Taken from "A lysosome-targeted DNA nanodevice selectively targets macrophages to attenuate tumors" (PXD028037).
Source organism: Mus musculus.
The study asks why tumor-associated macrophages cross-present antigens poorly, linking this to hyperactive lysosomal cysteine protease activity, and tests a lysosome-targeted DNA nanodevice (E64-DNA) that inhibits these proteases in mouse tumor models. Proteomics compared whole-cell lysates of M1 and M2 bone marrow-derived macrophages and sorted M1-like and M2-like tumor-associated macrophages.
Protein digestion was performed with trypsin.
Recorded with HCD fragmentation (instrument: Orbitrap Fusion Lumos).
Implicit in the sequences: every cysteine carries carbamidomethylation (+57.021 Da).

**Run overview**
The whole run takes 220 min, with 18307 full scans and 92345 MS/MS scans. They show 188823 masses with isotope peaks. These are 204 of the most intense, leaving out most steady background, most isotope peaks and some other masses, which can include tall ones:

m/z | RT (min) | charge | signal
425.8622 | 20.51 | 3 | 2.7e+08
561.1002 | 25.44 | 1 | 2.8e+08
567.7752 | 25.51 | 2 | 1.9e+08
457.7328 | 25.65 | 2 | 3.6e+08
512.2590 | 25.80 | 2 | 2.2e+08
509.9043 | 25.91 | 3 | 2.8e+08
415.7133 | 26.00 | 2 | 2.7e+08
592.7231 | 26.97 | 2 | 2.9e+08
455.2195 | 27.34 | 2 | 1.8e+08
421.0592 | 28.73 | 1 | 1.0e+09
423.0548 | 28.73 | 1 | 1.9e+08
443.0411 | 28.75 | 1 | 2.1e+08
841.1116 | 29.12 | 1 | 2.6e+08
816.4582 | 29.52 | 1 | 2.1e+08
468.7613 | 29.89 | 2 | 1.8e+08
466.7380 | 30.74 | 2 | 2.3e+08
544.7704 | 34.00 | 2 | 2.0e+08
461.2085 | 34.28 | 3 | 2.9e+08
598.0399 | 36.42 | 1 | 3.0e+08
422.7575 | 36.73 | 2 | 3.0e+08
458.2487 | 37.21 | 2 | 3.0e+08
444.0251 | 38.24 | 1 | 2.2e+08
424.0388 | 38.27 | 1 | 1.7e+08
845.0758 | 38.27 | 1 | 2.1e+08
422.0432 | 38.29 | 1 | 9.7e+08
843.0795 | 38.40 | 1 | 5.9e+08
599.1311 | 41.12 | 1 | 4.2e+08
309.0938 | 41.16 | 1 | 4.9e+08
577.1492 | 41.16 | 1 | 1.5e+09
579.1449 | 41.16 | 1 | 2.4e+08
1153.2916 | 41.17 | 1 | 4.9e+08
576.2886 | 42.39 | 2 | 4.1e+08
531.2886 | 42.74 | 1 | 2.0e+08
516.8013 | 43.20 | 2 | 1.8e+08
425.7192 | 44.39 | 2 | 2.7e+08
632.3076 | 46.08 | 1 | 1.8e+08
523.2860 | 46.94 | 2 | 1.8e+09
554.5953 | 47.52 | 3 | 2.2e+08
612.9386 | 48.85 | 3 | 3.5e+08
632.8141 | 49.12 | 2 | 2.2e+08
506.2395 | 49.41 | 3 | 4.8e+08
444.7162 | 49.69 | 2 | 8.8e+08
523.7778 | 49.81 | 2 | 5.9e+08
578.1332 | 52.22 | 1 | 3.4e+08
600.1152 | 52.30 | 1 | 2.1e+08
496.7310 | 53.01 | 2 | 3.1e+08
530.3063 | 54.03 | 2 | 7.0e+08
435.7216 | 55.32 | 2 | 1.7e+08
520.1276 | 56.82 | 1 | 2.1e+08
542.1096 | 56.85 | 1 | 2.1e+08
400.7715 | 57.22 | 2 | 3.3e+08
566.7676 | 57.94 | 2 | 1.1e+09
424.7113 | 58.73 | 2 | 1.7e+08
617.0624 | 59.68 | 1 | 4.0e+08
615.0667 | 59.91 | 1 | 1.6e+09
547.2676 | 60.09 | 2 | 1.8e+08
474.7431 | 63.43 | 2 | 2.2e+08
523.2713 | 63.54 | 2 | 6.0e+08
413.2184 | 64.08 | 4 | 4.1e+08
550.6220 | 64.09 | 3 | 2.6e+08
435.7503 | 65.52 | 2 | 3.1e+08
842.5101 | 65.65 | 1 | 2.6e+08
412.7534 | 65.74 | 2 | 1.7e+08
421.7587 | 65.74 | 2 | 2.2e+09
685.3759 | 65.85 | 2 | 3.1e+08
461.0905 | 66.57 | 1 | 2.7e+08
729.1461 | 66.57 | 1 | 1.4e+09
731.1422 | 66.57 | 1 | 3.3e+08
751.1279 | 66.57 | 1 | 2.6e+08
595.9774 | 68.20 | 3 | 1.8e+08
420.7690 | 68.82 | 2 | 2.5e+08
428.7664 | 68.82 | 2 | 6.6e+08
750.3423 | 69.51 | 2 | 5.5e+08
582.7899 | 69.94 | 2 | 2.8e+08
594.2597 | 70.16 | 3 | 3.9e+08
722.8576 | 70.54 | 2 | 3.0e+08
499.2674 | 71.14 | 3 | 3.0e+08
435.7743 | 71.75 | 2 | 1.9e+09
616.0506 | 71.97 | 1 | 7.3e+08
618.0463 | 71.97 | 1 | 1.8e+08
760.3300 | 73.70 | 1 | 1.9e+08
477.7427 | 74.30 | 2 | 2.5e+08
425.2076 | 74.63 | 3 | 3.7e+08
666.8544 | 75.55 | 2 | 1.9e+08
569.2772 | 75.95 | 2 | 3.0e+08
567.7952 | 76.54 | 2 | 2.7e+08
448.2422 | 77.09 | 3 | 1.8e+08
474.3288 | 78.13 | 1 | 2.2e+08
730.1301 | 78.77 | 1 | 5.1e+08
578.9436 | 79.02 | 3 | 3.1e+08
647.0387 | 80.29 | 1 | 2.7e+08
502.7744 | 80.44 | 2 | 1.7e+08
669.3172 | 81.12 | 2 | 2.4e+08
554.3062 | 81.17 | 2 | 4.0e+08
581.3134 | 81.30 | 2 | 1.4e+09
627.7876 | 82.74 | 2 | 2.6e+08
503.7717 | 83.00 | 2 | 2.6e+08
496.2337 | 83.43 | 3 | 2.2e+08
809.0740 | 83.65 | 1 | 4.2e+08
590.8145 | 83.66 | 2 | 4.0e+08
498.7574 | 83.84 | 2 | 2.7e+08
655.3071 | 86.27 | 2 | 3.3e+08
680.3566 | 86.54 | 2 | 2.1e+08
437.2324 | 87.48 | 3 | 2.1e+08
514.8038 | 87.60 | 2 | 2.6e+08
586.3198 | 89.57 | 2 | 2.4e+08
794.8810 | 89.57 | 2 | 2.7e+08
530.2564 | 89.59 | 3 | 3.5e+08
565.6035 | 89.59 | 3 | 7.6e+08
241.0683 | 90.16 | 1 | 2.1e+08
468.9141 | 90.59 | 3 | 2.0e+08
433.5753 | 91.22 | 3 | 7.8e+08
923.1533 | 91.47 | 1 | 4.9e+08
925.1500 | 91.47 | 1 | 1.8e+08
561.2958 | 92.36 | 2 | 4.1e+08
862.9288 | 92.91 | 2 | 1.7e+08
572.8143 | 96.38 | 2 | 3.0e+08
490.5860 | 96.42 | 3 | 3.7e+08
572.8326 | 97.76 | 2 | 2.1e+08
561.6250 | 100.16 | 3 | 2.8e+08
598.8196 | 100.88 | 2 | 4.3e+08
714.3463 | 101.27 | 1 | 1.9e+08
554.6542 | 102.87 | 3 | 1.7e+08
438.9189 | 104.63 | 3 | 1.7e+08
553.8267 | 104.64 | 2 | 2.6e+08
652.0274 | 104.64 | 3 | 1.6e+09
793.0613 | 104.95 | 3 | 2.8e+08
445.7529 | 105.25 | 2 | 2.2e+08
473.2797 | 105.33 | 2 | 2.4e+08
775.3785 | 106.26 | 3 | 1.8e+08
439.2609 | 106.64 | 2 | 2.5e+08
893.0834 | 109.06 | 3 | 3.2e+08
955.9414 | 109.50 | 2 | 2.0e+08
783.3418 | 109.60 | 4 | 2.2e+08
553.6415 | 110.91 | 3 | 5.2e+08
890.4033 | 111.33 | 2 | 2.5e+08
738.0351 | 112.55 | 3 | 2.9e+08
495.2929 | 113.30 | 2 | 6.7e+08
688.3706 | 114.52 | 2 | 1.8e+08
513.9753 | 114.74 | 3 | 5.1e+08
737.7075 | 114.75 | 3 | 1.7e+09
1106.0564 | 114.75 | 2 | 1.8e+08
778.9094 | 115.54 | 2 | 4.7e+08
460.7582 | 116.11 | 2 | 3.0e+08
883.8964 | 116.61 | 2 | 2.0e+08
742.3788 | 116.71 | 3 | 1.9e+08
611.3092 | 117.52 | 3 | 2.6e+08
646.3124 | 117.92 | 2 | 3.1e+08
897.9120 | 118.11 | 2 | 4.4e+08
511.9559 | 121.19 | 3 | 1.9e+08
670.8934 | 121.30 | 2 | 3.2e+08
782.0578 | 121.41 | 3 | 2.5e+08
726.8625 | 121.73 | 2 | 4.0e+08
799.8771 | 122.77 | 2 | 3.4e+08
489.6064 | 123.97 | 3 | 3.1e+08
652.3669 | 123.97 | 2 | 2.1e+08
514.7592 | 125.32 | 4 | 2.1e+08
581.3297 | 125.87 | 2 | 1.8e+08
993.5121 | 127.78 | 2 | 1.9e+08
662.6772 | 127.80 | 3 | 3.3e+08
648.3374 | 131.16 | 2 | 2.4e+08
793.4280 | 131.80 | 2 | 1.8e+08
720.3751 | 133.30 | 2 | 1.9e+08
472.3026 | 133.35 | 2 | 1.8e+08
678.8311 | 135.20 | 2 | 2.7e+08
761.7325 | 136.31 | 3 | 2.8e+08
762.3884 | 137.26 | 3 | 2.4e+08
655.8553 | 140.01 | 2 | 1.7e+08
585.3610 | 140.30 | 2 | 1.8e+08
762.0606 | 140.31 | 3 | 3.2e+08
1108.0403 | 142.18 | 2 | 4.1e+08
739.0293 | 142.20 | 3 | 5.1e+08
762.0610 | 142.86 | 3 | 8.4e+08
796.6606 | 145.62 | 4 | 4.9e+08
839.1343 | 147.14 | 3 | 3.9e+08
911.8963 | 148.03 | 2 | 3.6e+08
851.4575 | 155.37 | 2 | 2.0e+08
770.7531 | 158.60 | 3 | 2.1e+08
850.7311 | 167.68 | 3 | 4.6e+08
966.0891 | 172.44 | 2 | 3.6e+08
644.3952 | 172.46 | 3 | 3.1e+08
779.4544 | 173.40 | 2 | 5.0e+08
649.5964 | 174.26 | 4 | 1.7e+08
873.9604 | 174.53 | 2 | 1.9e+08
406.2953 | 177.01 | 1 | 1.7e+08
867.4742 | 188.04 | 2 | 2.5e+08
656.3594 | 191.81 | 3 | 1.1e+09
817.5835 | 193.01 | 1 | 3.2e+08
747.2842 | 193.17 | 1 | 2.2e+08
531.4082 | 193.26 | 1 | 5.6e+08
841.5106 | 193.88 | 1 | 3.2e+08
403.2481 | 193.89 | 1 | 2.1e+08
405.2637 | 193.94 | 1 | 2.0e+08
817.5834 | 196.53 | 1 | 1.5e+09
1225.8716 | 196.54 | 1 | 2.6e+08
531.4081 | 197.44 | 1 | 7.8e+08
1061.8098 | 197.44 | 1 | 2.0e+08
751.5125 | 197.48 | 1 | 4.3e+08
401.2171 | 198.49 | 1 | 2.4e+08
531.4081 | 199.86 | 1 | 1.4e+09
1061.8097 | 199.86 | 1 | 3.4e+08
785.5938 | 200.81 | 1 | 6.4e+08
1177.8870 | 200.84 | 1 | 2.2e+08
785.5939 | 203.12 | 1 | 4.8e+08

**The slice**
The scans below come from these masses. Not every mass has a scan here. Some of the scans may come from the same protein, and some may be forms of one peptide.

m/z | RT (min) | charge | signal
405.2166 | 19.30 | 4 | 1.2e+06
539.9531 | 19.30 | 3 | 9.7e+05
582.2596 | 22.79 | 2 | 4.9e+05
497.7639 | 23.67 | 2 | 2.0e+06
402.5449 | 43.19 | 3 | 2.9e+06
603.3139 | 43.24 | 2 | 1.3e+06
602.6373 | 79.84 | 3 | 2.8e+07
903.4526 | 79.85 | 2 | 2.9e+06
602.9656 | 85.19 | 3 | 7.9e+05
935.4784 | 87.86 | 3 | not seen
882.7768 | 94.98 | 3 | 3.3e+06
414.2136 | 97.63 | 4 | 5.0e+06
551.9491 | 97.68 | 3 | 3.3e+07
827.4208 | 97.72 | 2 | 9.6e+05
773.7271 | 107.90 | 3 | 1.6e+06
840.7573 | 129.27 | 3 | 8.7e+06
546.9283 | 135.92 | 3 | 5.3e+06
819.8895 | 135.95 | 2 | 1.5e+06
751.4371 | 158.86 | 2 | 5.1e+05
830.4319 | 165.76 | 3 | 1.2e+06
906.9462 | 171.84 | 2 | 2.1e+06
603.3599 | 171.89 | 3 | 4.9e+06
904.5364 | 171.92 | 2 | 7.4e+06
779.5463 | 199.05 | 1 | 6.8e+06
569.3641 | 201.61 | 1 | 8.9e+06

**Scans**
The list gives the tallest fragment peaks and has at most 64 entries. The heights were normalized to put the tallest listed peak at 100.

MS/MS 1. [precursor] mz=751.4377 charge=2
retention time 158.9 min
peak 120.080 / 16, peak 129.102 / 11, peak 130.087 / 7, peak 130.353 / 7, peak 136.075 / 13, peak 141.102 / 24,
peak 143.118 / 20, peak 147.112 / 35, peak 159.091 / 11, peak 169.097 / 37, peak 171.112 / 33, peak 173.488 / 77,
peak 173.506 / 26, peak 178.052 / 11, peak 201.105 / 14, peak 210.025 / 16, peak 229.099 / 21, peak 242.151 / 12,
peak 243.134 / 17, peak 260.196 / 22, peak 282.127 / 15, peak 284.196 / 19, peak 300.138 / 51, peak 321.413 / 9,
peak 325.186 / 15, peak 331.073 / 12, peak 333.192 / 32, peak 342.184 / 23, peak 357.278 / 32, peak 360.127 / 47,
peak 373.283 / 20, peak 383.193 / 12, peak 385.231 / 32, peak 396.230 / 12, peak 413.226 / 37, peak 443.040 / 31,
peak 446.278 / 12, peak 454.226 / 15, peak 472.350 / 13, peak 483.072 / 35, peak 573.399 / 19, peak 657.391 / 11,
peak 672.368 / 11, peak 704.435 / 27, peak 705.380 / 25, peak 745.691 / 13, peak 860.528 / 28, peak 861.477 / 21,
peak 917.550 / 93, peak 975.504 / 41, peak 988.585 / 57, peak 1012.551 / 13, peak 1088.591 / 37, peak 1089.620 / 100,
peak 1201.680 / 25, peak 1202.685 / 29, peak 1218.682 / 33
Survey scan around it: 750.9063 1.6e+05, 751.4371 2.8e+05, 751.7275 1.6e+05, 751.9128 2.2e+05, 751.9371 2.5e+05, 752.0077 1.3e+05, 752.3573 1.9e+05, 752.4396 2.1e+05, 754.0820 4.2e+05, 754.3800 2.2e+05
First choice: LGIETAGGVMTVLIK
Chance of being right: 0.70
Not ruled out: LGLETAGGVMTVLIK, 0.30
I/L variants: identical fragment masses.
From: Heat shock cognate 71 kDa protein (Hspa8, P63017) (or a close relative)
Explained peaks under the best match: 129.102 is y1-18, 130.087 is y1-17, 143.118 is a2, 147.112 is y1, 171.112 is b2, 260.196 is y2, 284.196 is b3, 373.283 is y3, 472.350 is y4, 573.399 is y5, 704.435 is y6, 860.528 is y8, 917.550 is y9, 988.585 is y10, 1089.620 is y11, 1218.682 is y12

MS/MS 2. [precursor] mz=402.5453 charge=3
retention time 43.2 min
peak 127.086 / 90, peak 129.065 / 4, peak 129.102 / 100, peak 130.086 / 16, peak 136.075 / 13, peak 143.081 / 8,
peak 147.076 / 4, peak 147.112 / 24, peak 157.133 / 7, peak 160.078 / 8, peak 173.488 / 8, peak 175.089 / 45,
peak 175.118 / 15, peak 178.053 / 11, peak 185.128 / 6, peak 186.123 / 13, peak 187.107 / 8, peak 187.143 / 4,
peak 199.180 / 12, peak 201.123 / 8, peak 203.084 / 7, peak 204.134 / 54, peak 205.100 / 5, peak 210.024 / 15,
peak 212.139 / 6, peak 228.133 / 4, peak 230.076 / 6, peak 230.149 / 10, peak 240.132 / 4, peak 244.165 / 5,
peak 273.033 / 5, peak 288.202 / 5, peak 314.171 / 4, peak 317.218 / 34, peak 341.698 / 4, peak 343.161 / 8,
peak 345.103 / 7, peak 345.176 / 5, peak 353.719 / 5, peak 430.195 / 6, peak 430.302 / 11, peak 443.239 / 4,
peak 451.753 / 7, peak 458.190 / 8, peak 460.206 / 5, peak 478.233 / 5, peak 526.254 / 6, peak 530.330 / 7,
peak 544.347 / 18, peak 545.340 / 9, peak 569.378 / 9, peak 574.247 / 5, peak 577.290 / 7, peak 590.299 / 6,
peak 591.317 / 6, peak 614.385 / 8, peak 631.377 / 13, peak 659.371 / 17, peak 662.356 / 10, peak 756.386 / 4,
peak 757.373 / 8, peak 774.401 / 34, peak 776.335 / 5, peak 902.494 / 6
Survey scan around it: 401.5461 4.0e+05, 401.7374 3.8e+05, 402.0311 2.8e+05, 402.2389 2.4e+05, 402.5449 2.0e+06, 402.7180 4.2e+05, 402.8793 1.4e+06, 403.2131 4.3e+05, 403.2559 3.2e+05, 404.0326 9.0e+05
First choice: AMTKDN(+0.98)NLLGK
Chance of being right: 0.90
Not ruled out: AMTKDNN(+0.98)LLGK, 0.10
The fragments leave the site open.
From: Heat shock cognate 71 kDa protein (Hspa8, P63017) (or a close relative)
Explained peaks under the best match: 129.102 is y1-18, 130.086 is y1-17, 147.112 is y1, 175.089 is a2, 186.123 is y2-18, 187.107 is y2-17, 203.084 is b2, 204.134 is y2, 317.218 is y3, 343.161 is N(+0.98)NL internal, 345.103 is DN(+0.98)N internal, 345.176 is TKD internal, 430.302 is y4, 443.239 is y8-17^2, 451.753 is y8^2, 458.190 is DN(+0.98)NL internal, 460.206 is TKDN(+0.98) internal, 544.347 is y5, 659.371 is y6, 756.386 is y7-18, 757.373 is y7-17, 774.401 is y7, 776.335 is b7, 902.494 is y8

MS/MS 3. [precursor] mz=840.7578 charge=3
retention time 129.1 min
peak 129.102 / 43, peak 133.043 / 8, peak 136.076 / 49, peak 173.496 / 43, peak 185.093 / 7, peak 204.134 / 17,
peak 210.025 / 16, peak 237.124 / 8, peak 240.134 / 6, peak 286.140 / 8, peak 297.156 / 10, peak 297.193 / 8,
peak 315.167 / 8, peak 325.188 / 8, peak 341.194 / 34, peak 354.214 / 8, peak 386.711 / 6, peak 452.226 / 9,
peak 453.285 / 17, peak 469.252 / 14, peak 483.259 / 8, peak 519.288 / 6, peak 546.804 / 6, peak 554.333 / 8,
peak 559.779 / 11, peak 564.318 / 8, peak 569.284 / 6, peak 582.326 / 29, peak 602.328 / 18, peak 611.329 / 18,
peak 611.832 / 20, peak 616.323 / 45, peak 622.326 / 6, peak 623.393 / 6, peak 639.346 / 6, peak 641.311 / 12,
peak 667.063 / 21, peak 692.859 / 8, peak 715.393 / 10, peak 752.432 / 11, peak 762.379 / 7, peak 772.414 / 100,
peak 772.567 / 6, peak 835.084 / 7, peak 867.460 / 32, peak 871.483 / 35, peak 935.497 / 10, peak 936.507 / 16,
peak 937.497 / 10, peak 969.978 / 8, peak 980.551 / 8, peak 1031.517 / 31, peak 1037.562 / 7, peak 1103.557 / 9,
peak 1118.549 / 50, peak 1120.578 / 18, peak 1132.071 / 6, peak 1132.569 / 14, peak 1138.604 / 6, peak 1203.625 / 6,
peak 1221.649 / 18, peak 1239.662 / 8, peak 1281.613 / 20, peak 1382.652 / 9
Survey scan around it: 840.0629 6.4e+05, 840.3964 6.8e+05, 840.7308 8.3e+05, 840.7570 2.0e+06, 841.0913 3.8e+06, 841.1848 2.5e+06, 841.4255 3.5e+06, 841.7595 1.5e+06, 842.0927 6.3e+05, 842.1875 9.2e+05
First choice: (+42.01)-SKGPAVGIDLGTTYSCVGVFQHGK
Chance of being right: 0.99
From: Heat shock cognate 71 kDa protein (Hspa8, P63017)
Explained peaks: 129.102 is y1-18, 133.043 is imm(C(cam)), 136.076 is imm(Y), 204.134 is y2, 240.134 is b2-18, 286.140 is GID internal, 297.156 is b3-18, 315.167 is b3, 325.188 is GPAV internal, 341.194 is y3, 354.214 is KGPA internal, 386.711 is y7^2, 452.226 is y4-17, 469.252 is y4, 483.259 is b5, 519.288 is b11^2, 554.333 is a6, 559.779 is y10^2, 564.318 is b6-18, 582.326 is b6, 611.329 is b13-18^2, 611.832 is b13-18^2 isotope, 616.323 is y5, 622.326 is b7-17, 639.346 is b7, 641.311 is y11^2, 692.859 is b14-18^2, 715.393 is y6, 752.432 is b8, 772.414 is y7, 835.084 is precursor-17^3, 867.460 is b9, 871.483 is y8, 969.978 is y18^2, 980.551 is b10, 1031.517 is y9, 1037.562 is b11, 1103.557 is y21^2, 1118.549 is y10, 1132.071 is y22^2, 1132.569 is y22^2 isotope, 1138.604 is b12, 1221.649 is b13-18, 1239.662 is b13, 1281.613 is y11, 1382.652 is y12

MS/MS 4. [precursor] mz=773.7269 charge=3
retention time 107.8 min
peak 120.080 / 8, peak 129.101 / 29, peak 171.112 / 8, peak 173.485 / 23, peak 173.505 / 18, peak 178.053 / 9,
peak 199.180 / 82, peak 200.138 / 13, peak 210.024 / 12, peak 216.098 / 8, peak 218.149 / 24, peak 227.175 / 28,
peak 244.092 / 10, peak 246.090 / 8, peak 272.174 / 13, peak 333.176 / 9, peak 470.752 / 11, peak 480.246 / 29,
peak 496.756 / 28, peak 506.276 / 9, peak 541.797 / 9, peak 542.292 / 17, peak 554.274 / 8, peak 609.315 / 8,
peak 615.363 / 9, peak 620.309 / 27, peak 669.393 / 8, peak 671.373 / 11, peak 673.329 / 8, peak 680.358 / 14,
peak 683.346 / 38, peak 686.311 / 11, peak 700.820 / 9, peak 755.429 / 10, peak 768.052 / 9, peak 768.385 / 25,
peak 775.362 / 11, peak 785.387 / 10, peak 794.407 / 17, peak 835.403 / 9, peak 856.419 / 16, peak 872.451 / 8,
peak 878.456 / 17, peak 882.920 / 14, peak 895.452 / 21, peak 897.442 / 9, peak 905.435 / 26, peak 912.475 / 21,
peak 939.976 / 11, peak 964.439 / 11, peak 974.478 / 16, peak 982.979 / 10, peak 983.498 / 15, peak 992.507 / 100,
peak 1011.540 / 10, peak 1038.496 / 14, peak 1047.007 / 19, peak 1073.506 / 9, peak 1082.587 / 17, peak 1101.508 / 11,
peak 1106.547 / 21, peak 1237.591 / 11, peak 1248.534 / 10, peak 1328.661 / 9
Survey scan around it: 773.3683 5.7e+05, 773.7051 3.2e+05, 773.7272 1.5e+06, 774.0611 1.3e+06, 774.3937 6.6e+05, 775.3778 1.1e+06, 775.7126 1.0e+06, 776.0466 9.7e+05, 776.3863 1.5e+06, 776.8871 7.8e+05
First choice: LIGDAAKN(+0.98)QVAMNPTNTVFDAK
Chance of being right: 0.90
Not ruled out: LIGDAAKNQ(+0.98)VAMNPTNTVFDAK, 0.05
The fragments leave the site open.
From: Heat shock cognate 71 kDa protein (Hspa8, P63017)
Explained peaks under the best match: 120.080 is imm(F), 129.101 is y1-18, 171.112 is IG internal, 199.180 is a2, 200.138 is y2-18, 216.098 is TN internal, 218.149 is y2, 227.175 is b2, 244.092 is N(+0.98)Q internal, 246.090 is MN internal, 333.176 is y3, 480.246 is y4, 496.756 is y9^2, 506.276 is b10^2, 541.797 is b11^2, 669.393 is b7, 680.358 is y6, 768.052 is precursor-17^3, 768.385 is y14^2, 794.407 is y7, 895.452 is y8, 912.475 is b9, 974.478 is y9-18, 992.507 is y9, 1011.540 is b10, 1038.496 is y20-17^2, 1047.007 is y20^2, 1082.587 is b11, 1106.547 is y10, 1237.591 is y11

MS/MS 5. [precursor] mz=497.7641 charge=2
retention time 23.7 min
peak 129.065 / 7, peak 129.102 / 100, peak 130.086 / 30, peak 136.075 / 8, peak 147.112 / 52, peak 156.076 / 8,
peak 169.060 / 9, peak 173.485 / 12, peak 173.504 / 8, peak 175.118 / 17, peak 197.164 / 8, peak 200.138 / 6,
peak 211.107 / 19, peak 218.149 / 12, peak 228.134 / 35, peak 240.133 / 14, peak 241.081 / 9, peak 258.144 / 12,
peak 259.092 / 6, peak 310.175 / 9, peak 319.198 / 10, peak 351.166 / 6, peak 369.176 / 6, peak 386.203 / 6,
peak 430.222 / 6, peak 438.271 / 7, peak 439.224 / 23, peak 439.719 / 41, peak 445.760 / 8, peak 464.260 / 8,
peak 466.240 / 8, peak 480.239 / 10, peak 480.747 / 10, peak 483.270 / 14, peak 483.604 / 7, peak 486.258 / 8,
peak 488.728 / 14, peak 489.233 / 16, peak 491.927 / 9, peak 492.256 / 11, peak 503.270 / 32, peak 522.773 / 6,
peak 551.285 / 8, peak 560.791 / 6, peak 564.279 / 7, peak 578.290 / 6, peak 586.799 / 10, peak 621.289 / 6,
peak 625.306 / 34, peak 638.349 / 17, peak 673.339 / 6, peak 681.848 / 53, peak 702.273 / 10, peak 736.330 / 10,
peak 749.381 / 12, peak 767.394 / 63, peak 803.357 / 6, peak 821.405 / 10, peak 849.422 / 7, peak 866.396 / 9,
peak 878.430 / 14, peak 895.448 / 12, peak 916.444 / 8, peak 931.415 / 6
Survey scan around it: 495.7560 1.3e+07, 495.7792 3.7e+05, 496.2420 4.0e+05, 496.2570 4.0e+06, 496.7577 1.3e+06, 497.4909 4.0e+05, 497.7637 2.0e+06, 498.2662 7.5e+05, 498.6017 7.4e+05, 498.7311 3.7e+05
First choice: VQEAEKYK
Chance of being right: 0.99
From: Heat shock cognate 71 kDa protein (Hspa8, P63017)
Explained peaks: 129.102 is y1-18, 130.086 is y1-17, 136.075 is imm(Y), 147.112 is y1, 200.138 is a2, 211.107 is b2-17, 228.134 is b2, 310.175 is y2, 438.271 is y3, 439.224 is y7-18^2, 439.719 is y7-17^2, 638.349 is y5, 749.381 is y6-18, 767.394 is y6, 878.430 is y7-17, 895.448 is y7

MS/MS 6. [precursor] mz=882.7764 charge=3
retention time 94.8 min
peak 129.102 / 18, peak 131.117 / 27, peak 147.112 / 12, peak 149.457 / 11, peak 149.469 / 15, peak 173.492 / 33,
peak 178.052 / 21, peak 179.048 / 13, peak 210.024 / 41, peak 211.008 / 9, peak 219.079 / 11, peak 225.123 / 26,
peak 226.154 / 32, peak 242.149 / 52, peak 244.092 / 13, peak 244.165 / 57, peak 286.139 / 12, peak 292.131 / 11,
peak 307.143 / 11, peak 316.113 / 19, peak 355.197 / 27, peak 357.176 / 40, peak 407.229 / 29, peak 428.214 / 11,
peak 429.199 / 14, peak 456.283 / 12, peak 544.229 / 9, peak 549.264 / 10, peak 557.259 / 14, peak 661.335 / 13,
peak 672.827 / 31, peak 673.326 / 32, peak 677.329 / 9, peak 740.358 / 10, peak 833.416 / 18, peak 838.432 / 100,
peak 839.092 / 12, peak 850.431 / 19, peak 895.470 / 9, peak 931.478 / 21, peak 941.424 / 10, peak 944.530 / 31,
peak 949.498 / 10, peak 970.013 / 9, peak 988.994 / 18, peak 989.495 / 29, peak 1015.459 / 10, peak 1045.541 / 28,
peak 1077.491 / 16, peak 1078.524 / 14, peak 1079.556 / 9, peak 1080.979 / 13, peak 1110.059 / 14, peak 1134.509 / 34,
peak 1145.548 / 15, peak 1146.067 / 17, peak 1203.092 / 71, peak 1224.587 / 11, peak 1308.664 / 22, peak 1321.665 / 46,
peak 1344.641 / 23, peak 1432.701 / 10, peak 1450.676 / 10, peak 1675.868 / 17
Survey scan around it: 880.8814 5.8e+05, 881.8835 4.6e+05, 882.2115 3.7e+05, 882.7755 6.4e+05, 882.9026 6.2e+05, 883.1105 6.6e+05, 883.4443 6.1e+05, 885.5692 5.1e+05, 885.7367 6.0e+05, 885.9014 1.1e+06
First choice: LQDAELDSVPKEPSSTVNTEVYPK
Chance of being right: 0.99
From: Synaptosomal-associated protein 29 (Snap29, Q9ERB0)
Explained peaks: 129.102 is y1-18, 147.112 is y1, 225.123 is b2-17, 226.154 is y2-18, 242.149 is b2, 244.092 is QD internal, 244.165 is y2, 316.113 is DAE internal, 355.197 is PKE internal, 357.176 is b3, 407.229 is y3, 428.214 is b4, 429.199 is DAEL internal, 557.259 is b5, 661.335 is y12^2, 833.416 is y7-17, 838.432 is y15^2, 850.431 is y7, 931.478 is y17^2, 949.498 is y8, 988.994 is y18^2, 989.495 is y18^2 isotope, 1045.541 is y19^2, 1110.059 is y20^2, 1203.092 is y22^2, 1321.665 is y12, 1432.701 is y13-18, 1675.868 is y15

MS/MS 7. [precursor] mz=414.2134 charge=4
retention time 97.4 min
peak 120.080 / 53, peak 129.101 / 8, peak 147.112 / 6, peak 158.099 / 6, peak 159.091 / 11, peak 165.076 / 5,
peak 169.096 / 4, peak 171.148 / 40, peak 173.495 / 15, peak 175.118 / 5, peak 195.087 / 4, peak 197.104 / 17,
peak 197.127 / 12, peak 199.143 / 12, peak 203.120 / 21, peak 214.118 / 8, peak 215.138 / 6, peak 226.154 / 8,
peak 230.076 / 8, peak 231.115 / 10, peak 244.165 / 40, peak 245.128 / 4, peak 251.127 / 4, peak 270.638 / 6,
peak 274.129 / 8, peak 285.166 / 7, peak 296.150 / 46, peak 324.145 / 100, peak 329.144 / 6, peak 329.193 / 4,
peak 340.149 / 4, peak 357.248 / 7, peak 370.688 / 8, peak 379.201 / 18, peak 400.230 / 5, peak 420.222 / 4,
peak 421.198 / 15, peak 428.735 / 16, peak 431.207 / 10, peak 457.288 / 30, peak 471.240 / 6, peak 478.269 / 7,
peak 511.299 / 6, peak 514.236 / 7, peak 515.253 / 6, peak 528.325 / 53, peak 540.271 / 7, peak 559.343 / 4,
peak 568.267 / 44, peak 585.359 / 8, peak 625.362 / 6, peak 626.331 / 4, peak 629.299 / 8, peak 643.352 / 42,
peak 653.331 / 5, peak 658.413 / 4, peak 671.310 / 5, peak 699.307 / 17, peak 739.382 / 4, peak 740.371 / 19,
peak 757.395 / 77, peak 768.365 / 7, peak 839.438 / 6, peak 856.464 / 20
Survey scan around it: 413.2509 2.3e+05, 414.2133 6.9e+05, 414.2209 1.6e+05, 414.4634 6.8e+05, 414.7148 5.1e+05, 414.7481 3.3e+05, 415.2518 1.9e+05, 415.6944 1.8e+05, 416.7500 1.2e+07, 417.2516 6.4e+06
First choice: HWPFMVVNDAGRPK
Chance of being right: 0.99
From: Heat shock cognate 71 kDa protein (Hspa8, P63017)
Explained peaks: 120.080 is imm(F), 129.101 is y1-18, 147.112 is y1, 159.091 is imm(W), 171.148 is VV-28 internal, 199.143 is VV internal, 203.120 is MV-28 internal, 214.118 is VN internal, 226.154 is y2-18, 230.076 is ND internal, 231.115 is MV internal, 244.165 is y2, 245.128 is PF internal, 285.166 is AGR internal, 296.150 is a2, 324.145 is b2, 329.144 is VND internal, 370.688 is y7-17^2, 379.201 is y7^2, 420.222 is y8-17^2, 421.198 is b3, 428.735 is y8^2, 431.207 is WPF internal, 457.288 is y4, 478.269 is y9^2, 511.299 is y5-17, 528.325 is y5, 540.271 is a4, 568.267 is b4, 626.331 is y6-17, 643.352 is y6, 671.310 is a5, 699.307 is b5, 739.382 is y7-18, 740.371 is y7-17, 757.395 is y7, 839.438 is y8-17, 856.464 is y8

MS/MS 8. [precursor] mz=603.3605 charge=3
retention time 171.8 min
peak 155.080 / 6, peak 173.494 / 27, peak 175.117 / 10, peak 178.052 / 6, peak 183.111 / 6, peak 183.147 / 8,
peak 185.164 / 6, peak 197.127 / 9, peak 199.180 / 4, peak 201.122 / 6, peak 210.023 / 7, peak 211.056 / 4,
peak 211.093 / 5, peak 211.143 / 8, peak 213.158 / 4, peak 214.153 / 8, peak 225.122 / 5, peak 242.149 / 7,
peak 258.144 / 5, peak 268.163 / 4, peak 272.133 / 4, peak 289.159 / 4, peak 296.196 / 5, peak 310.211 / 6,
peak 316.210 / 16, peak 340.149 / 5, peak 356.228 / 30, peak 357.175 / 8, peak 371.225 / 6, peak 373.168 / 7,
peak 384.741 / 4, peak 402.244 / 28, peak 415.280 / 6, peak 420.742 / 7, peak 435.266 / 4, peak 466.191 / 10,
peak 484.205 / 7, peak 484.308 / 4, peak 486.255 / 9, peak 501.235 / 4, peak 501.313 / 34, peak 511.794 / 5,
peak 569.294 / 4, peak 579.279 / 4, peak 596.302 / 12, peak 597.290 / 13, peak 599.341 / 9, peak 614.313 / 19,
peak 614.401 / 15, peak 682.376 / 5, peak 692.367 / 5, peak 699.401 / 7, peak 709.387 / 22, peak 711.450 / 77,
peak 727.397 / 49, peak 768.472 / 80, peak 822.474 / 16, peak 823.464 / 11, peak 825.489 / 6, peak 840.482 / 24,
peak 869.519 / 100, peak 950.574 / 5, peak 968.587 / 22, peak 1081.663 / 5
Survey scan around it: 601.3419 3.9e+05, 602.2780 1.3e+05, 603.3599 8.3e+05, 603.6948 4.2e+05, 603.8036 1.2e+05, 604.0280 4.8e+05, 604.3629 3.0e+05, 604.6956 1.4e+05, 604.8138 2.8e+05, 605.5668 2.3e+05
First choice: QLDSGLLLVTGPLVINR
Chance of being right: 0.99
From: Large ribosomal subunit protein eL6 (Rpl6, P47911)
Explained peaks: 155.080 is GP internal, 175.117 is y1, 183.111 is VT-18 internal, 183.147 is PL-28 internal, 185.164 is LV-28 internal, 201.122 is VT internal, 211.143 is PL internal, 213.158 is LV internal, 214.153 is a2, 225.122 is b2-17, 242.149 is b2, 258.144 is SGL internal, 268.163 is GPL internal, 272.133 is y2-17, 289.159 is y2, 310.211 is PLV internal, 340.149 is b3-17, 356.228 is y6^2, 357.175 is b3, 371.225 is SGLL internal, 373.168 is LDSG internal, 384.741 is y7^2, 402.244 is y3, 435.266 is y8^2, 484.205 is b5-17, 501.235 is b5, 501.313 is y4, 596.302 is b6-18, 597.290 is b6-17, 614.313 is b6, 614.401 is y5, 699.401 is a7, 709.387 is b7-18, 711.450 is y6, 727.397 is b7, 768.472 is y7, 822.474 is b8-18, 823.464 is b8-17, 840.482 is b8, 869.519 is y8, 950.574 is y9-18, 968.587 is y9, 1081.663 is y10

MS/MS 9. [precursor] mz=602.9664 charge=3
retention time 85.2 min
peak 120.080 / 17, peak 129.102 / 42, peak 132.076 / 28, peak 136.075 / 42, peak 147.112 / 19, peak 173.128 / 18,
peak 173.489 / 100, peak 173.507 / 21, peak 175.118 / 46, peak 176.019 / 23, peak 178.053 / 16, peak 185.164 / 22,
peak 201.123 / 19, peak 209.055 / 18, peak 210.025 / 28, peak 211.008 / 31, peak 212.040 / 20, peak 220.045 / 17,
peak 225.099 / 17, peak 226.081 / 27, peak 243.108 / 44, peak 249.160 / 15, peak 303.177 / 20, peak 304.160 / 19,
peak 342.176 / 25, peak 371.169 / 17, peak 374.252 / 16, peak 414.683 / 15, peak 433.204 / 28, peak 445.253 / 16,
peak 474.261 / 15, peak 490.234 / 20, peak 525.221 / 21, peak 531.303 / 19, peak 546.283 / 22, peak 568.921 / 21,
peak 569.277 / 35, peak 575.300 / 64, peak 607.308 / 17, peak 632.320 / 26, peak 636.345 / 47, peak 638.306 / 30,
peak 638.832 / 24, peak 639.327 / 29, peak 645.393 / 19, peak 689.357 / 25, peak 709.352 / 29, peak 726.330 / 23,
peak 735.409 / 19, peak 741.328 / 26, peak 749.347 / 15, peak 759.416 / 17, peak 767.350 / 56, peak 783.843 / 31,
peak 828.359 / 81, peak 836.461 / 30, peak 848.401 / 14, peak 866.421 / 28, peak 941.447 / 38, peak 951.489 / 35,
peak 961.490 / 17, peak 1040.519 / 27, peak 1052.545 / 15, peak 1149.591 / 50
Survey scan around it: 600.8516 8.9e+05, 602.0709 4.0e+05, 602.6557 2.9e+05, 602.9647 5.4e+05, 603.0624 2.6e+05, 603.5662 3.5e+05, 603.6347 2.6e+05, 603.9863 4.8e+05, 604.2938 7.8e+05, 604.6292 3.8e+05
First choice: NQVAMNPTN(+0.98)TVFDAKR
Chance of being right: 0.99
From: Heat shock cognate 71 kDa protein (Hspa8, P63017)
Explained peaks: 120.080 is imm(F), 175.118 is y1, 225.099 is b2-18, 226.081 is b2-17, 243.108 is b2, 342.176 is b3, 374.252 is y3, 433.204 is VFDA internal, 575.300 is y10^2, 632.320 is y11^2, 636.345 is y5, 735.409 is y6, 836.461 is y7, 951.489 is y8, 1052.545 is y9, 1149.591 is y10

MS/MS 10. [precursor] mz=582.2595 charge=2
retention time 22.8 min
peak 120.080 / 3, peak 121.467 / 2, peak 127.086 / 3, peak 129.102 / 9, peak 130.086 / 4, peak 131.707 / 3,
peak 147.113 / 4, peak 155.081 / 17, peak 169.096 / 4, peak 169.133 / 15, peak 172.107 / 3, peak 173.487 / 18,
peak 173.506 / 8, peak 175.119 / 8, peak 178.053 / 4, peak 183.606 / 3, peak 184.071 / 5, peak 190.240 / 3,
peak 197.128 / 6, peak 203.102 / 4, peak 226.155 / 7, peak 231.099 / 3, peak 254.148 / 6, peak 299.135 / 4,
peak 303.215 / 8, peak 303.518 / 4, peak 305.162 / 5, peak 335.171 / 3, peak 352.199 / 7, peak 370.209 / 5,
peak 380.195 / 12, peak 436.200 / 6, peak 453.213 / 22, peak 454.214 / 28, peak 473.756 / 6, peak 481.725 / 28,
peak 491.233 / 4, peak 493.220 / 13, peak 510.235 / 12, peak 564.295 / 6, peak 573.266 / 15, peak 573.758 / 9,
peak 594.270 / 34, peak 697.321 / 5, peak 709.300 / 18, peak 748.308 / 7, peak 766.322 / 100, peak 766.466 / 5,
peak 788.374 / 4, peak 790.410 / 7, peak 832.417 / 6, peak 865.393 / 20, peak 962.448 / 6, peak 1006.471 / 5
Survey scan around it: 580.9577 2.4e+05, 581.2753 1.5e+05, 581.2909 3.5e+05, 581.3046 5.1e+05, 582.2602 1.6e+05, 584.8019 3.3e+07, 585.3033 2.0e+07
First choice: GSGPVGDTGTCR
Chance of being right: 0.99
From: Ubiquitin carboxyl-terminal hydrolase MINDY-2 (Mindy2, Q6PDI6)
Explained peaks: 127.086 is GP-28 internal, 155.081 is GP internal, 169.133 is PV-28 internal, 175.119 is y1, 184.071 is b3-18, 197.128 is PV internal, 299.135 is b4, 380.195 is b5-18, 436.200 is y3, 481.725 is y9^2, 493.220 is y4, 510.235 is y10^2, 573.266 is precursor-18^2, 573.758 is precursor-17^2, 594.270 is y5, 709.300 is y6, 748.308 is y7-18, 766.322 is y7, 865.393 is y8, 962.448 is y9

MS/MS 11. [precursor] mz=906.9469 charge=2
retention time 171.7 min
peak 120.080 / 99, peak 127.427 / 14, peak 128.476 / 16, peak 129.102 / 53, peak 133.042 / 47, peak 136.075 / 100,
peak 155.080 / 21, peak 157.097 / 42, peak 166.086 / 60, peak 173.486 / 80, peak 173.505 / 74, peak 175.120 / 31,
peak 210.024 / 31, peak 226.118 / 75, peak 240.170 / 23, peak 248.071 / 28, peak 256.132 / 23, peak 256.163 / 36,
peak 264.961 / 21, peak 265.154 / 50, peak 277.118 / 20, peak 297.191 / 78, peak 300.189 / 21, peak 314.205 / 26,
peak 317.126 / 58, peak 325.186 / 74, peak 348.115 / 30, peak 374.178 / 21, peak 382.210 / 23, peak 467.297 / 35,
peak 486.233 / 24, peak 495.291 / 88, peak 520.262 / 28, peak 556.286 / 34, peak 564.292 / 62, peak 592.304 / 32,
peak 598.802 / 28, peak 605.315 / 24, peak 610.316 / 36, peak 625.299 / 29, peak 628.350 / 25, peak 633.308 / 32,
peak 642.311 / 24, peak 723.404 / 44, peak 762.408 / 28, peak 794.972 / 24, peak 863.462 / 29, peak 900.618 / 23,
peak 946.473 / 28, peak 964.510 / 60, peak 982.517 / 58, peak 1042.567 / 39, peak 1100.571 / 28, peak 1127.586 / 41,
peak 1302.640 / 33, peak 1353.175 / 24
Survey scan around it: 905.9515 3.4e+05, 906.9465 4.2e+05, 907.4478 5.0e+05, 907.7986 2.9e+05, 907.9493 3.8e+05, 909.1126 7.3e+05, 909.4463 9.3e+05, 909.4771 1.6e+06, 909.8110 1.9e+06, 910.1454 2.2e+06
First choice: GPAVGIDLGTTYSCVGVF
Chance of being right: 0.99
From: Heat shock cognate 71 kDa protein (Hspa8, P63017)
Explained peaks: 120.080 is imm(F), 129.102 is VG-28 internal, 133.042 is imm(C(cam)), 136.075 is imm(Y), 155.080 is b2, 157.097 is VG internal, 166.086 is y1, 226.118 is b3, 248.071 is SC internal, 256.163 is VGV internal, 265.154 is y2, 297.191 is a4, 317.126 is CVG internal, 325.186 is b4, 382.210 is b5, 467.297 is a6, 495.291 is b6, 592.304 is b7-18, 610.316 is b7, 723.404 is b8, 762.408 is b9-18, 863.462 is b10-18, 964.510 is b11-18, 982.517 is b11

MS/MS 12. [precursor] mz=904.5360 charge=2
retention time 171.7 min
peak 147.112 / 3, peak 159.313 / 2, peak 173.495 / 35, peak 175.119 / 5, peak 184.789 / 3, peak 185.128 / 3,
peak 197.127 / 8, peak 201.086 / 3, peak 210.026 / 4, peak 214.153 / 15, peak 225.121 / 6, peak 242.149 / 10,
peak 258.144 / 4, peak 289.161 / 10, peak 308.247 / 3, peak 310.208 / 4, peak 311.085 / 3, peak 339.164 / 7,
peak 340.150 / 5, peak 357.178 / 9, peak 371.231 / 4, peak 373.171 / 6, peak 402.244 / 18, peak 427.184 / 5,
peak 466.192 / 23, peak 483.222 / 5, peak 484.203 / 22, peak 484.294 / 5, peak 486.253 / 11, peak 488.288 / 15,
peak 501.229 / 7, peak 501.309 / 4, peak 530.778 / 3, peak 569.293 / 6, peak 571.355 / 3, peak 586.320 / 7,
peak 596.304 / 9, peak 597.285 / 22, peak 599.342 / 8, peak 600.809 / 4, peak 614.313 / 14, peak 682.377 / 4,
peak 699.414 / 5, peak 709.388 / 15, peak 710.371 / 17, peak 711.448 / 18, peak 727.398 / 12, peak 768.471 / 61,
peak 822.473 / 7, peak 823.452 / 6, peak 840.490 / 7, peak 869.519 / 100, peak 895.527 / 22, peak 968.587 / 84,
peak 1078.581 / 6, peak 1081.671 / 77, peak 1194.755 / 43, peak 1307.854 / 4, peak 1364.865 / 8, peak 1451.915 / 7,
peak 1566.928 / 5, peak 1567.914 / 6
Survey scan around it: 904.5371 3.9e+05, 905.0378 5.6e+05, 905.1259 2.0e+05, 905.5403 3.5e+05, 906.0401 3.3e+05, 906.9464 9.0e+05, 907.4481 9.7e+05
The same neutral mass as scan 8, in a different charge state and at about the same time. The peaks in common include that scan's y2, y3, y4, y6, y7, y8, y9 and y10.
First choice: QLDSGLLLVTGPLVINR
Chance of being right: 0.99
From: Large ribosomal subunit protein eL6 (Rpl6, P47911)
Explained peaks: 175.119 is y1, 214.153 is a2, 225.121 is b2-17, 242.149 is b2, 258.144 is SGL internal, 289.161 is y2, 339.164 is b3-18, 340.150 is b3-17, 357.178 is b3, 371.231 is SGLL internal, 373.171 is LDSG internal, 402.244 is y3, 427.184 is b4-17, 483.222 is b5-18, 484.203 is b5-17, 484.294 is y4-17, 501.229 is b5, 501.309 is y4, 586.320 is a6, 596.304 is b6-18, 597.285 is b6-17, 614.313 is b6, 709.388 is b7-18, 710.371 is b7-17, 711.448 is y6, 727.398 is b7, 768.471 is y7, 822.473 is b8-18, 823.452 is b8-17, 840.490 is b8, 869.519 is y8, 895.527 is precursor-18^2, 968.587 is y9, 1081.671 is y10, 1194.755 is y11, 1307.854 is y12, 1364.865 is y13, 1451.915 is y14, 1566.928 is y15

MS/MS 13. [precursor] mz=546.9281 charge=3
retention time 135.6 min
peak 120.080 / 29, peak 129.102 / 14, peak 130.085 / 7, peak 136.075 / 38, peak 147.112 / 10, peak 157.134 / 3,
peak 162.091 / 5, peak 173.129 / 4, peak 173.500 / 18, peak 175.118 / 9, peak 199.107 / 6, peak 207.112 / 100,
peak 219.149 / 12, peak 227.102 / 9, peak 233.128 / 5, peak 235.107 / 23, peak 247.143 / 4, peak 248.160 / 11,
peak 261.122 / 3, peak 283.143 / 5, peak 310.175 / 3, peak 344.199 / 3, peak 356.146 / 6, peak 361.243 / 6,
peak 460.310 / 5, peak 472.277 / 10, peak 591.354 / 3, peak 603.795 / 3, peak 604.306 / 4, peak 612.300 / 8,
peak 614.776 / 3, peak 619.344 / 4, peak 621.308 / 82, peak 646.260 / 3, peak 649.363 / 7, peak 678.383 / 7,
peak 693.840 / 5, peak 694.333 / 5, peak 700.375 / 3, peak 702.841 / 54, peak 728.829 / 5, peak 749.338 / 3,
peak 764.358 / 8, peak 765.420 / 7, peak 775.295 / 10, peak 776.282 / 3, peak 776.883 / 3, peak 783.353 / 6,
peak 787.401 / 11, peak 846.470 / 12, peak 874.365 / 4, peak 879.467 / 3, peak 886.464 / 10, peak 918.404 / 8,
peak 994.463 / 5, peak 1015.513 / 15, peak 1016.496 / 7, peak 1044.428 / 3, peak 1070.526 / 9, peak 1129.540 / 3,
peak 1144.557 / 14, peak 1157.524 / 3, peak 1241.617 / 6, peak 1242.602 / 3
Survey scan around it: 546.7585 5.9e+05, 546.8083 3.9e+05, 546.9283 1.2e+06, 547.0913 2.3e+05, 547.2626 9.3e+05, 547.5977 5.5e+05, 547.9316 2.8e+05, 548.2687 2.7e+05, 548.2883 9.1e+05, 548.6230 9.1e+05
First choice: SFYPEEVSSMVLTK, carrying a sodium ion in place of a proton (+21.982 Da) at an undetermined site
Chance of being right: 0.90
From: Heat shock cognate 71 kDa protein (Hspa8, P63017)
Explained peaks: 120.080 is imm(F), 129.102 is y1-18, 130.085 is y1-17, 136.075 is imm(Y), 147.112 is y1, 199.107 is PE-28 internal, 207.112 is a2, 227.102 is PE internal, 233.128 is YP-28 internal, 235.107 is b2, 248.160 is y2, 261.122 is YP internal, 344.199 is MVL internal, 361.243 is y3, 460.310 is y4, 591.354 is y5, 612.300 is y11-18^2, 621.308 is y11^2, 678.383 is y6, 693.840 is y12-18^2, 694.333 is y12-17^2, 702.841 is y12^2, 765.420 is y7, 775.295 is b6, 846.470 is y8-18, 874.365 is b7, 1015.513 is y9, 1144.557 is y10, 1241.617 is y11

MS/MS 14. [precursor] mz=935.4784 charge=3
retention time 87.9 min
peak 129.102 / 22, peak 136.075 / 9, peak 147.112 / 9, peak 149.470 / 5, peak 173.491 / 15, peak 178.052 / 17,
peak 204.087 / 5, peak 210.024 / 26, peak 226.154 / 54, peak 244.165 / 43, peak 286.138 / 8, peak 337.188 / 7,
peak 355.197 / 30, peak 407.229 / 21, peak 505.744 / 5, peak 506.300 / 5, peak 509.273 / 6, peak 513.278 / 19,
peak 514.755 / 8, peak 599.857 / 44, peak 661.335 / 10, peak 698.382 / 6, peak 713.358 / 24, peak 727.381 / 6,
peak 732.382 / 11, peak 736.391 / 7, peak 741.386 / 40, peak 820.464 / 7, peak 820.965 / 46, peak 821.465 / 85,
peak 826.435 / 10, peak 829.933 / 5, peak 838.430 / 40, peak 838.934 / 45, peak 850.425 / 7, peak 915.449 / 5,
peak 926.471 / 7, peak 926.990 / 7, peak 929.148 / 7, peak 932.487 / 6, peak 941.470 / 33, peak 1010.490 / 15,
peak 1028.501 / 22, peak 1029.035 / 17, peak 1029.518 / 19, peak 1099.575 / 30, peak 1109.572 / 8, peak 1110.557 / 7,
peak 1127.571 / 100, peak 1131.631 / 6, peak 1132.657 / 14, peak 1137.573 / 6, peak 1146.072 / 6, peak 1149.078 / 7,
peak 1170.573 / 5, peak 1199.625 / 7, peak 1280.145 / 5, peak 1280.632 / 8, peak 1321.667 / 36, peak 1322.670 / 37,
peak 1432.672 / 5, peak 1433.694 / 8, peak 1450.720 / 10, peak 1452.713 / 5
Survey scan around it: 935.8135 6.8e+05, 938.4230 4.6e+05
First choice: RLQDAELDSVPKEPSSTVNTEVYPK picked at isotope +2
Chance of being right: 0.99
From: Synaptosomal-associated protein 29 (Snap29, Q9ERB0)
Explained peaks: 129.102 is y1-18, 136.075 is imm(Y), 147.112 is y1, 226.154 is y2-18, 244.165 is y2, 337.188 is PKE-18 internal, 355.197 is PKE internal, 407.229 is y3, 505.744 is b9-18^2, 506.300 is y4, 513.278 is b4, 514.755 is b9^2, 661.335 is y12^2, 713.358 is b6, 732.382 is b13-18^2, 736.391 is y6, 741.386 is b13^2, 826.435 is b7, 829.933 is y15-17^2, 838.430 is y15^2, 838.934 is y15^2 isotope, 850.425 is y7, 929.148 is precursor-17^3, 932.487 is y8-17, 941.470 is b8, 1010.490 is b9-18, 1028.501 is b9, 1099.575 is a10, 1109.572 is b10-18, 1110.557 is b10-17, 1127.571 is b10, 1137.573 is y10, 1149.078 is b21^2, 1280.145 is b23^2, 1321.667 is y12, 1322.670 is y12 isotope, 1432.672 is y13-18, 1433.694 is y13-17, 1450.720 is y13

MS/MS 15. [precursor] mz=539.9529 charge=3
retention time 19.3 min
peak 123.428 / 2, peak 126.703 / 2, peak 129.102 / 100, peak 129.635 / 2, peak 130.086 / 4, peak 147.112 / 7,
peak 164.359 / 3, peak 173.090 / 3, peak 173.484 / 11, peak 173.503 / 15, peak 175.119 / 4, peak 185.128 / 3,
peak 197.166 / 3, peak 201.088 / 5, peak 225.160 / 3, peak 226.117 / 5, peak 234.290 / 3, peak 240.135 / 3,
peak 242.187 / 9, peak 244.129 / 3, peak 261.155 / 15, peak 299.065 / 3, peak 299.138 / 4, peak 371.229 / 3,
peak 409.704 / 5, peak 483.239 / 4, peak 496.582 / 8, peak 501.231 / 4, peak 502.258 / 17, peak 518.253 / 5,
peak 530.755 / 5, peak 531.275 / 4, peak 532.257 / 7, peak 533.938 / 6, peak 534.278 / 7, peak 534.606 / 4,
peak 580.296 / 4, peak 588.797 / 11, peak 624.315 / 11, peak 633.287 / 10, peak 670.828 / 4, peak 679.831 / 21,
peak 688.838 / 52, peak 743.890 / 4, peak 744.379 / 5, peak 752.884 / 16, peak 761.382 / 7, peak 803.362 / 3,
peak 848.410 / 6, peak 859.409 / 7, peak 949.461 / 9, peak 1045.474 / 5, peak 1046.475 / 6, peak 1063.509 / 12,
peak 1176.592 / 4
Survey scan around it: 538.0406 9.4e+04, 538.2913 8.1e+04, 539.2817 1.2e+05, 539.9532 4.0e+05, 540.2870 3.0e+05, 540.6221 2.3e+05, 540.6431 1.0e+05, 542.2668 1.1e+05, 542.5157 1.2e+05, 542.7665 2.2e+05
First choice: LKEAINTSKDQENK
Chance of being right: 0.99
From: Synaptosomal-associated protein 29 (Snap29, Q9ERB0)
Explained peaks: 129.102 is y1-18, 130.086 is y1-17, 147.112 is y1, 173.090 is EA-28 internal, 185.128 is AI internal, 201.088 is EA internal, 225.160 is b2-17, 242.187 is b2, 244.129 is y2-17, 261.155 is y2, 371.229 is b3, 501.231 is y4-17, 502.258 is y13^3, 518.253 is y4, 532.257 is y9^2, 534.278 is precursor-17^3, 588.797 is y10^2, 624.315 is y11^2, 633.287 is y5, 670.828 is b12-17^2, 679.831 is y12-18^2, 688.838 is y12^2, 743.890 is y13-18^2, 744.379 is y13-17^2, 752.884 is y13^2, 761.382 is y6, 848.410 is y7, 949.461 is y8, 1046.475 is y9-17, 1063.509 is y9, 1176.592 is y10

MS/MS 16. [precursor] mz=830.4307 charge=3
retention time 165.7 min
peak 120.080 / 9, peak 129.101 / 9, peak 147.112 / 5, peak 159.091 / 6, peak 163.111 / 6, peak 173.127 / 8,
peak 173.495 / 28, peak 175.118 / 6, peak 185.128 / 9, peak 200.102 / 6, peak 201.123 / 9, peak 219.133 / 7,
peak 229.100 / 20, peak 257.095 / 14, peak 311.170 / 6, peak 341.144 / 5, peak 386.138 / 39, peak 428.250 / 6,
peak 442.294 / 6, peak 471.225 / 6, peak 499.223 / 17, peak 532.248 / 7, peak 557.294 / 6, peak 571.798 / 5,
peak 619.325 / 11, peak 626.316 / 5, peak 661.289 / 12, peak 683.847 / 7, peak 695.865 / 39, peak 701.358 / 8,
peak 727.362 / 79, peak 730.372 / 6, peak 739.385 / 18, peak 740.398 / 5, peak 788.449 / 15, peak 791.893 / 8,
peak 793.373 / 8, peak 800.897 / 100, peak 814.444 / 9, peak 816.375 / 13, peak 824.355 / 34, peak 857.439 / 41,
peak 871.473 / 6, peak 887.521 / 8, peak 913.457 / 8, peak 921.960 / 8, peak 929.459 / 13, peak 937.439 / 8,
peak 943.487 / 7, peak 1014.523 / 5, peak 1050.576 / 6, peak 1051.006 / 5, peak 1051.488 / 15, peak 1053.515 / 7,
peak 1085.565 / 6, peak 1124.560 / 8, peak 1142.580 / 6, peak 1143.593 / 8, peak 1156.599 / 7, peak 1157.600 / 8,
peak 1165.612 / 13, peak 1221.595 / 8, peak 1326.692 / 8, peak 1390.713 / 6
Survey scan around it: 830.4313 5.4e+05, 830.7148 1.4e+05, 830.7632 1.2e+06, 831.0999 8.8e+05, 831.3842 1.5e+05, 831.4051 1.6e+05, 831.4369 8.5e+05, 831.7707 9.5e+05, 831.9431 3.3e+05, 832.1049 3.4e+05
First choice: LASGVEGSDIPDDGKLIGFAQLSIS
Chance of being right: 0.90
From: Serine/threonine-protein kinase OSR1 (Oxsr1, Q6P9R2)
Explained peaks: 120.080 is imm(F), 185.128 is b2, 201.123 is y2-18, 219.133 is y2, 311.170 is b4-18, 428.250 is b5, 557.294 is b6, 816.375 is b9, 929.459 is b10
Probably co-isolated: KGSELWLGVDALGLNIYEQNDR, charge 3, m/z 830.76; its peaks: 175.118 is y1, 532.248 is y4, 661.289 is y5, 701.358 is b6, 814.444 is b7, 824.355 is y6, 871.473 is b8, 937.439 is y7, 1051.488 is y8, 1085.565 is b10, 1156.599 is b11, 1221.595 is y10

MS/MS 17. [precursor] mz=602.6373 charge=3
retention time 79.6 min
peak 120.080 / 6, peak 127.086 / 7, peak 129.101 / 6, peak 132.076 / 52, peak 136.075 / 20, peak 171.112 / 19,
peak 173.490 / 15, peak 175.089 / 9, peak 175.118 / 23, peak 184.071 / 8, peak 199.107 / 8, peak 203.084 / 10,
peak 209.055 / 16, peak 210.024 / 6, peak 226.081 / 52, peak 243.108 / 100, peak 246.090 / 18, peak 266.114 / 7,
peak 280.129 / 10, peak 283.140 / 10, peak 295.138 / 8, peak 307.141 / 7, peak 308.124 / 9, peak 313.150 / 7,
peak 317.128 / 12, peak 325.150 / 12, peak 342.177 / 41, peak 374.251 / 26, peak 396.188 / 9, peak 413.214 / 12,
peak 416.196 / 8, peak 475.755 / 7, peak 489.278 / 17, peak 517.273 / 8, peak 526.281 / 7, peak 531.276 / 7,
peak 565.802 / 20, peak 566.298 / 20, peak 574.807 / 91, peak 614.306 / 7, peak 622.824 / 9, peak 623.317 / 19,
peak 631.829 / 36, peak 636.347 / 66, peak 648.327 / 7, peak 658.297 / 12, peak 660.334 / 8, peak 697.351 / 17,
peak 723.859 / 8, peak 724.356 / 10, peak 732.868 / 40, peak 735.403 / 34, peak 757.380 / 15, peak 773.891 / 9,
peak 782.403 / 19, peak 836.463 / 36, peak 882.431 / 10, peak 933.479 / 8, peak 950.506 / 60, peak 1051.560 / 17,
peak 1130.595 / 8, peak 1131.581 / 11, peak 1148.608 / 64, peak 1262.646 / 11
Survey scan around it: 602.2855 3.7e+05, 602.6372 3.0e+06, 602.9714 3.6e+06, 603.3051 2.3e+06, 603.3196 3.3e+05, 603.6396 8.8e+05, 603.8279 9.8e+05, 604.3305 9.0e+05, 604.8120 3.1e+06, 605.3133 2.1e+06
Against scan 9, the neutral mass is about 0.99 Da lighter. Recurring here: that scan's b2, b3, y1, y3, y5 and y7. Shifted by that mass, divided by the ion's charge: scan 9's y8 to 950.506, y9 to 1051.560, y10 to 1148.608, y10^2 to 574.807, y11^2 to 631.829.
First choice: NQVAMNPTNTVFDAKR
Chance of being right: 0.99
From: Heat shock cognate 71 kDa protein (Hspa8, P63017)
Explained peaks: 120.080 is imm(F), 171.112 is VA internal, 175.089 is AM-28 internal, 175.118 is y1, 199.107 is PT internal, 203.084 is AM internal, 226.081 is b2-17, 243.108 is b2, 246.090 is MN internal, 295.138 is NPT-18 internal, 313.150 is NPT internal, 317.128 is AMN internal, 325.150 is b3-17, 342.177 is b3, 374.251 is y3, 396.188 is b4-17, 413.214 is b4, 416.196 is VAMN internal, 475.755 is y8^2, 489.278 is y4, 517.273 is y9-18^2, 526.281 is y9^2, 565.802 is y10-18^2, 566.298 is y10-17^2, 574.807 is y10^2, 622.824 is y11-18^2, 623.317 is y11-17^2, 631.829 is y11^2, 636.347 is y5, 658.297 is b6, 660.334 is PTNTVF internal, 697.351 is y12^2, 723.859 is y13-18^2, 724.356 is y13-17^2, 732.868 is y13^2, 773.891 is y14-17^2, 782.403 is y14^2, 836.463 is y7, 933.479 is y8-17, 950.506 is y8, 1051.560 is y9, 1130.595 is y10-18, 1131.581 is y10-17, 1148.608 is y10, 1262.646 is y11

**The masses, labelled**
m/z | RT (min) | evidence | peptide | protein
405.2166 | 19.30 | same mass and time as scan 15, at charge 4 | LKEAINTSKDQENK | Snap29
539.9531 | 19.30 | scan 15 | LKEAINTSKDQENK | Snap29
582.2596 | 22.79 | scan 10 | GSGPVGDTGTCR | Mindy2
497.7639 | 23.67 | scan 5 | VQEAEKYK | Hspa8
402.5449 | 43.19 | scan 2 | AMTKDN(+0.98)NLLGK (site uncertain) | Hspa8 (or a close relative)
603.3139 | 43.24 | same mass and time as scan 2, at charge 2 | AMTKDN(+0.98)NLLGK (site uncertain) | Hspa8 (or a close relative)
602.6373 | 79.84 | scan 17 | NQVAMNPTNTVFDAKR | Hspa8
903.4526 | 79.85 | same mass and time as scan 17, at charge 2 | NQVAMNPTNTVFDAKR | Hspa8
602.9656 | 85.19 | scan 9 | NQVAMNPTN(+0.98)TVFDAKR | Hspa8
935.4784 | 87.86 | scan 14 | RLQDAELDSVPKEPSSTVNTEVYPK picked at isotope +2 | Snap29
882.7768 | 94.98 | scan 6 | LQDAELDSVPKEPSSTVNTEVYPK | Snap29
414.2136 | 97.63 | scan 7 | HWPFMVVNDAGRPK | Hspa8
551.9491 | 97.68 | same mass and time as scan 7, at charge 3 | HWPFMVVNDAGRPK | Hspa8
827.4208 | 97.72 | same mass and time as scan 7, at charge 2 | HWPFMVVNDAGRPK | Hspa8
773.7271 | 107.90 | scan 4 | LIGDAAKN(+0.98)QVAMNPTNTVFDAK (site uncertain) | Hspa8
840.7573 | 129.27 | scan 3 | (+42.01)-SKGPAVGIDLGTTYSCVGVFQHGK | Hspa8
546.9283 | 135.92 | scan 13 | SFYPEEVSSMVLTK, carrying a sodium ion in place of a proton (+21.982 Da) at an undetermined site | Hspa8
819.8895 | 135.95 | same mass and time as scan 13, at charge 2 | SFYPEEVSSMVLTK plus a sodium ion in place of a proton (+21.982 Da), site not determined | Hspa8
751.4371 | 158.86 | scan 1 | LGIETAGGVMTVLIK (I or L uncertain) | Hspa8 (or a close relative)
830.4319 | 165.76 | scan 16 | LASGVEGSDIPDDGKLIGFAQLSIS | Oxsr1
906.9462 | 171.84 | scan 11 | GPAVGIDLGTTYSCVGVF | Hspa8
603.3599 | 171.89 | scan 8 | QLDSGLLLVTGPLVINR | Rpl6
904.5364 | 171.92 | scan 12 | QLDSGLLLVTGPLVINR | Rpl6
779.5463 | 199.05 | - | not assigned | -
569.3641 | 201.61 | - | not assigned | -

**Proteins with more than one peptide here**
- Scans 1, 2, 3, 4, 5, 7, 9, 11, 13 and 17: 9 peptides of Heat shock cognate 71 kDa protein (Hspa8, P63017). These scans cover residues 2-25, 50-72, 89-102, 113-126, 401-415, 448-458 and 519-526 of its 646 residues. 2 of the peptides could also come from a close relative.
- Scans 6, 14 and 15: 3 peptides of Synaptosomal-associated protein 29 (Snap29, Q9ERB0). These scans cover residues 146-159 and 169-193 of its 260 residues.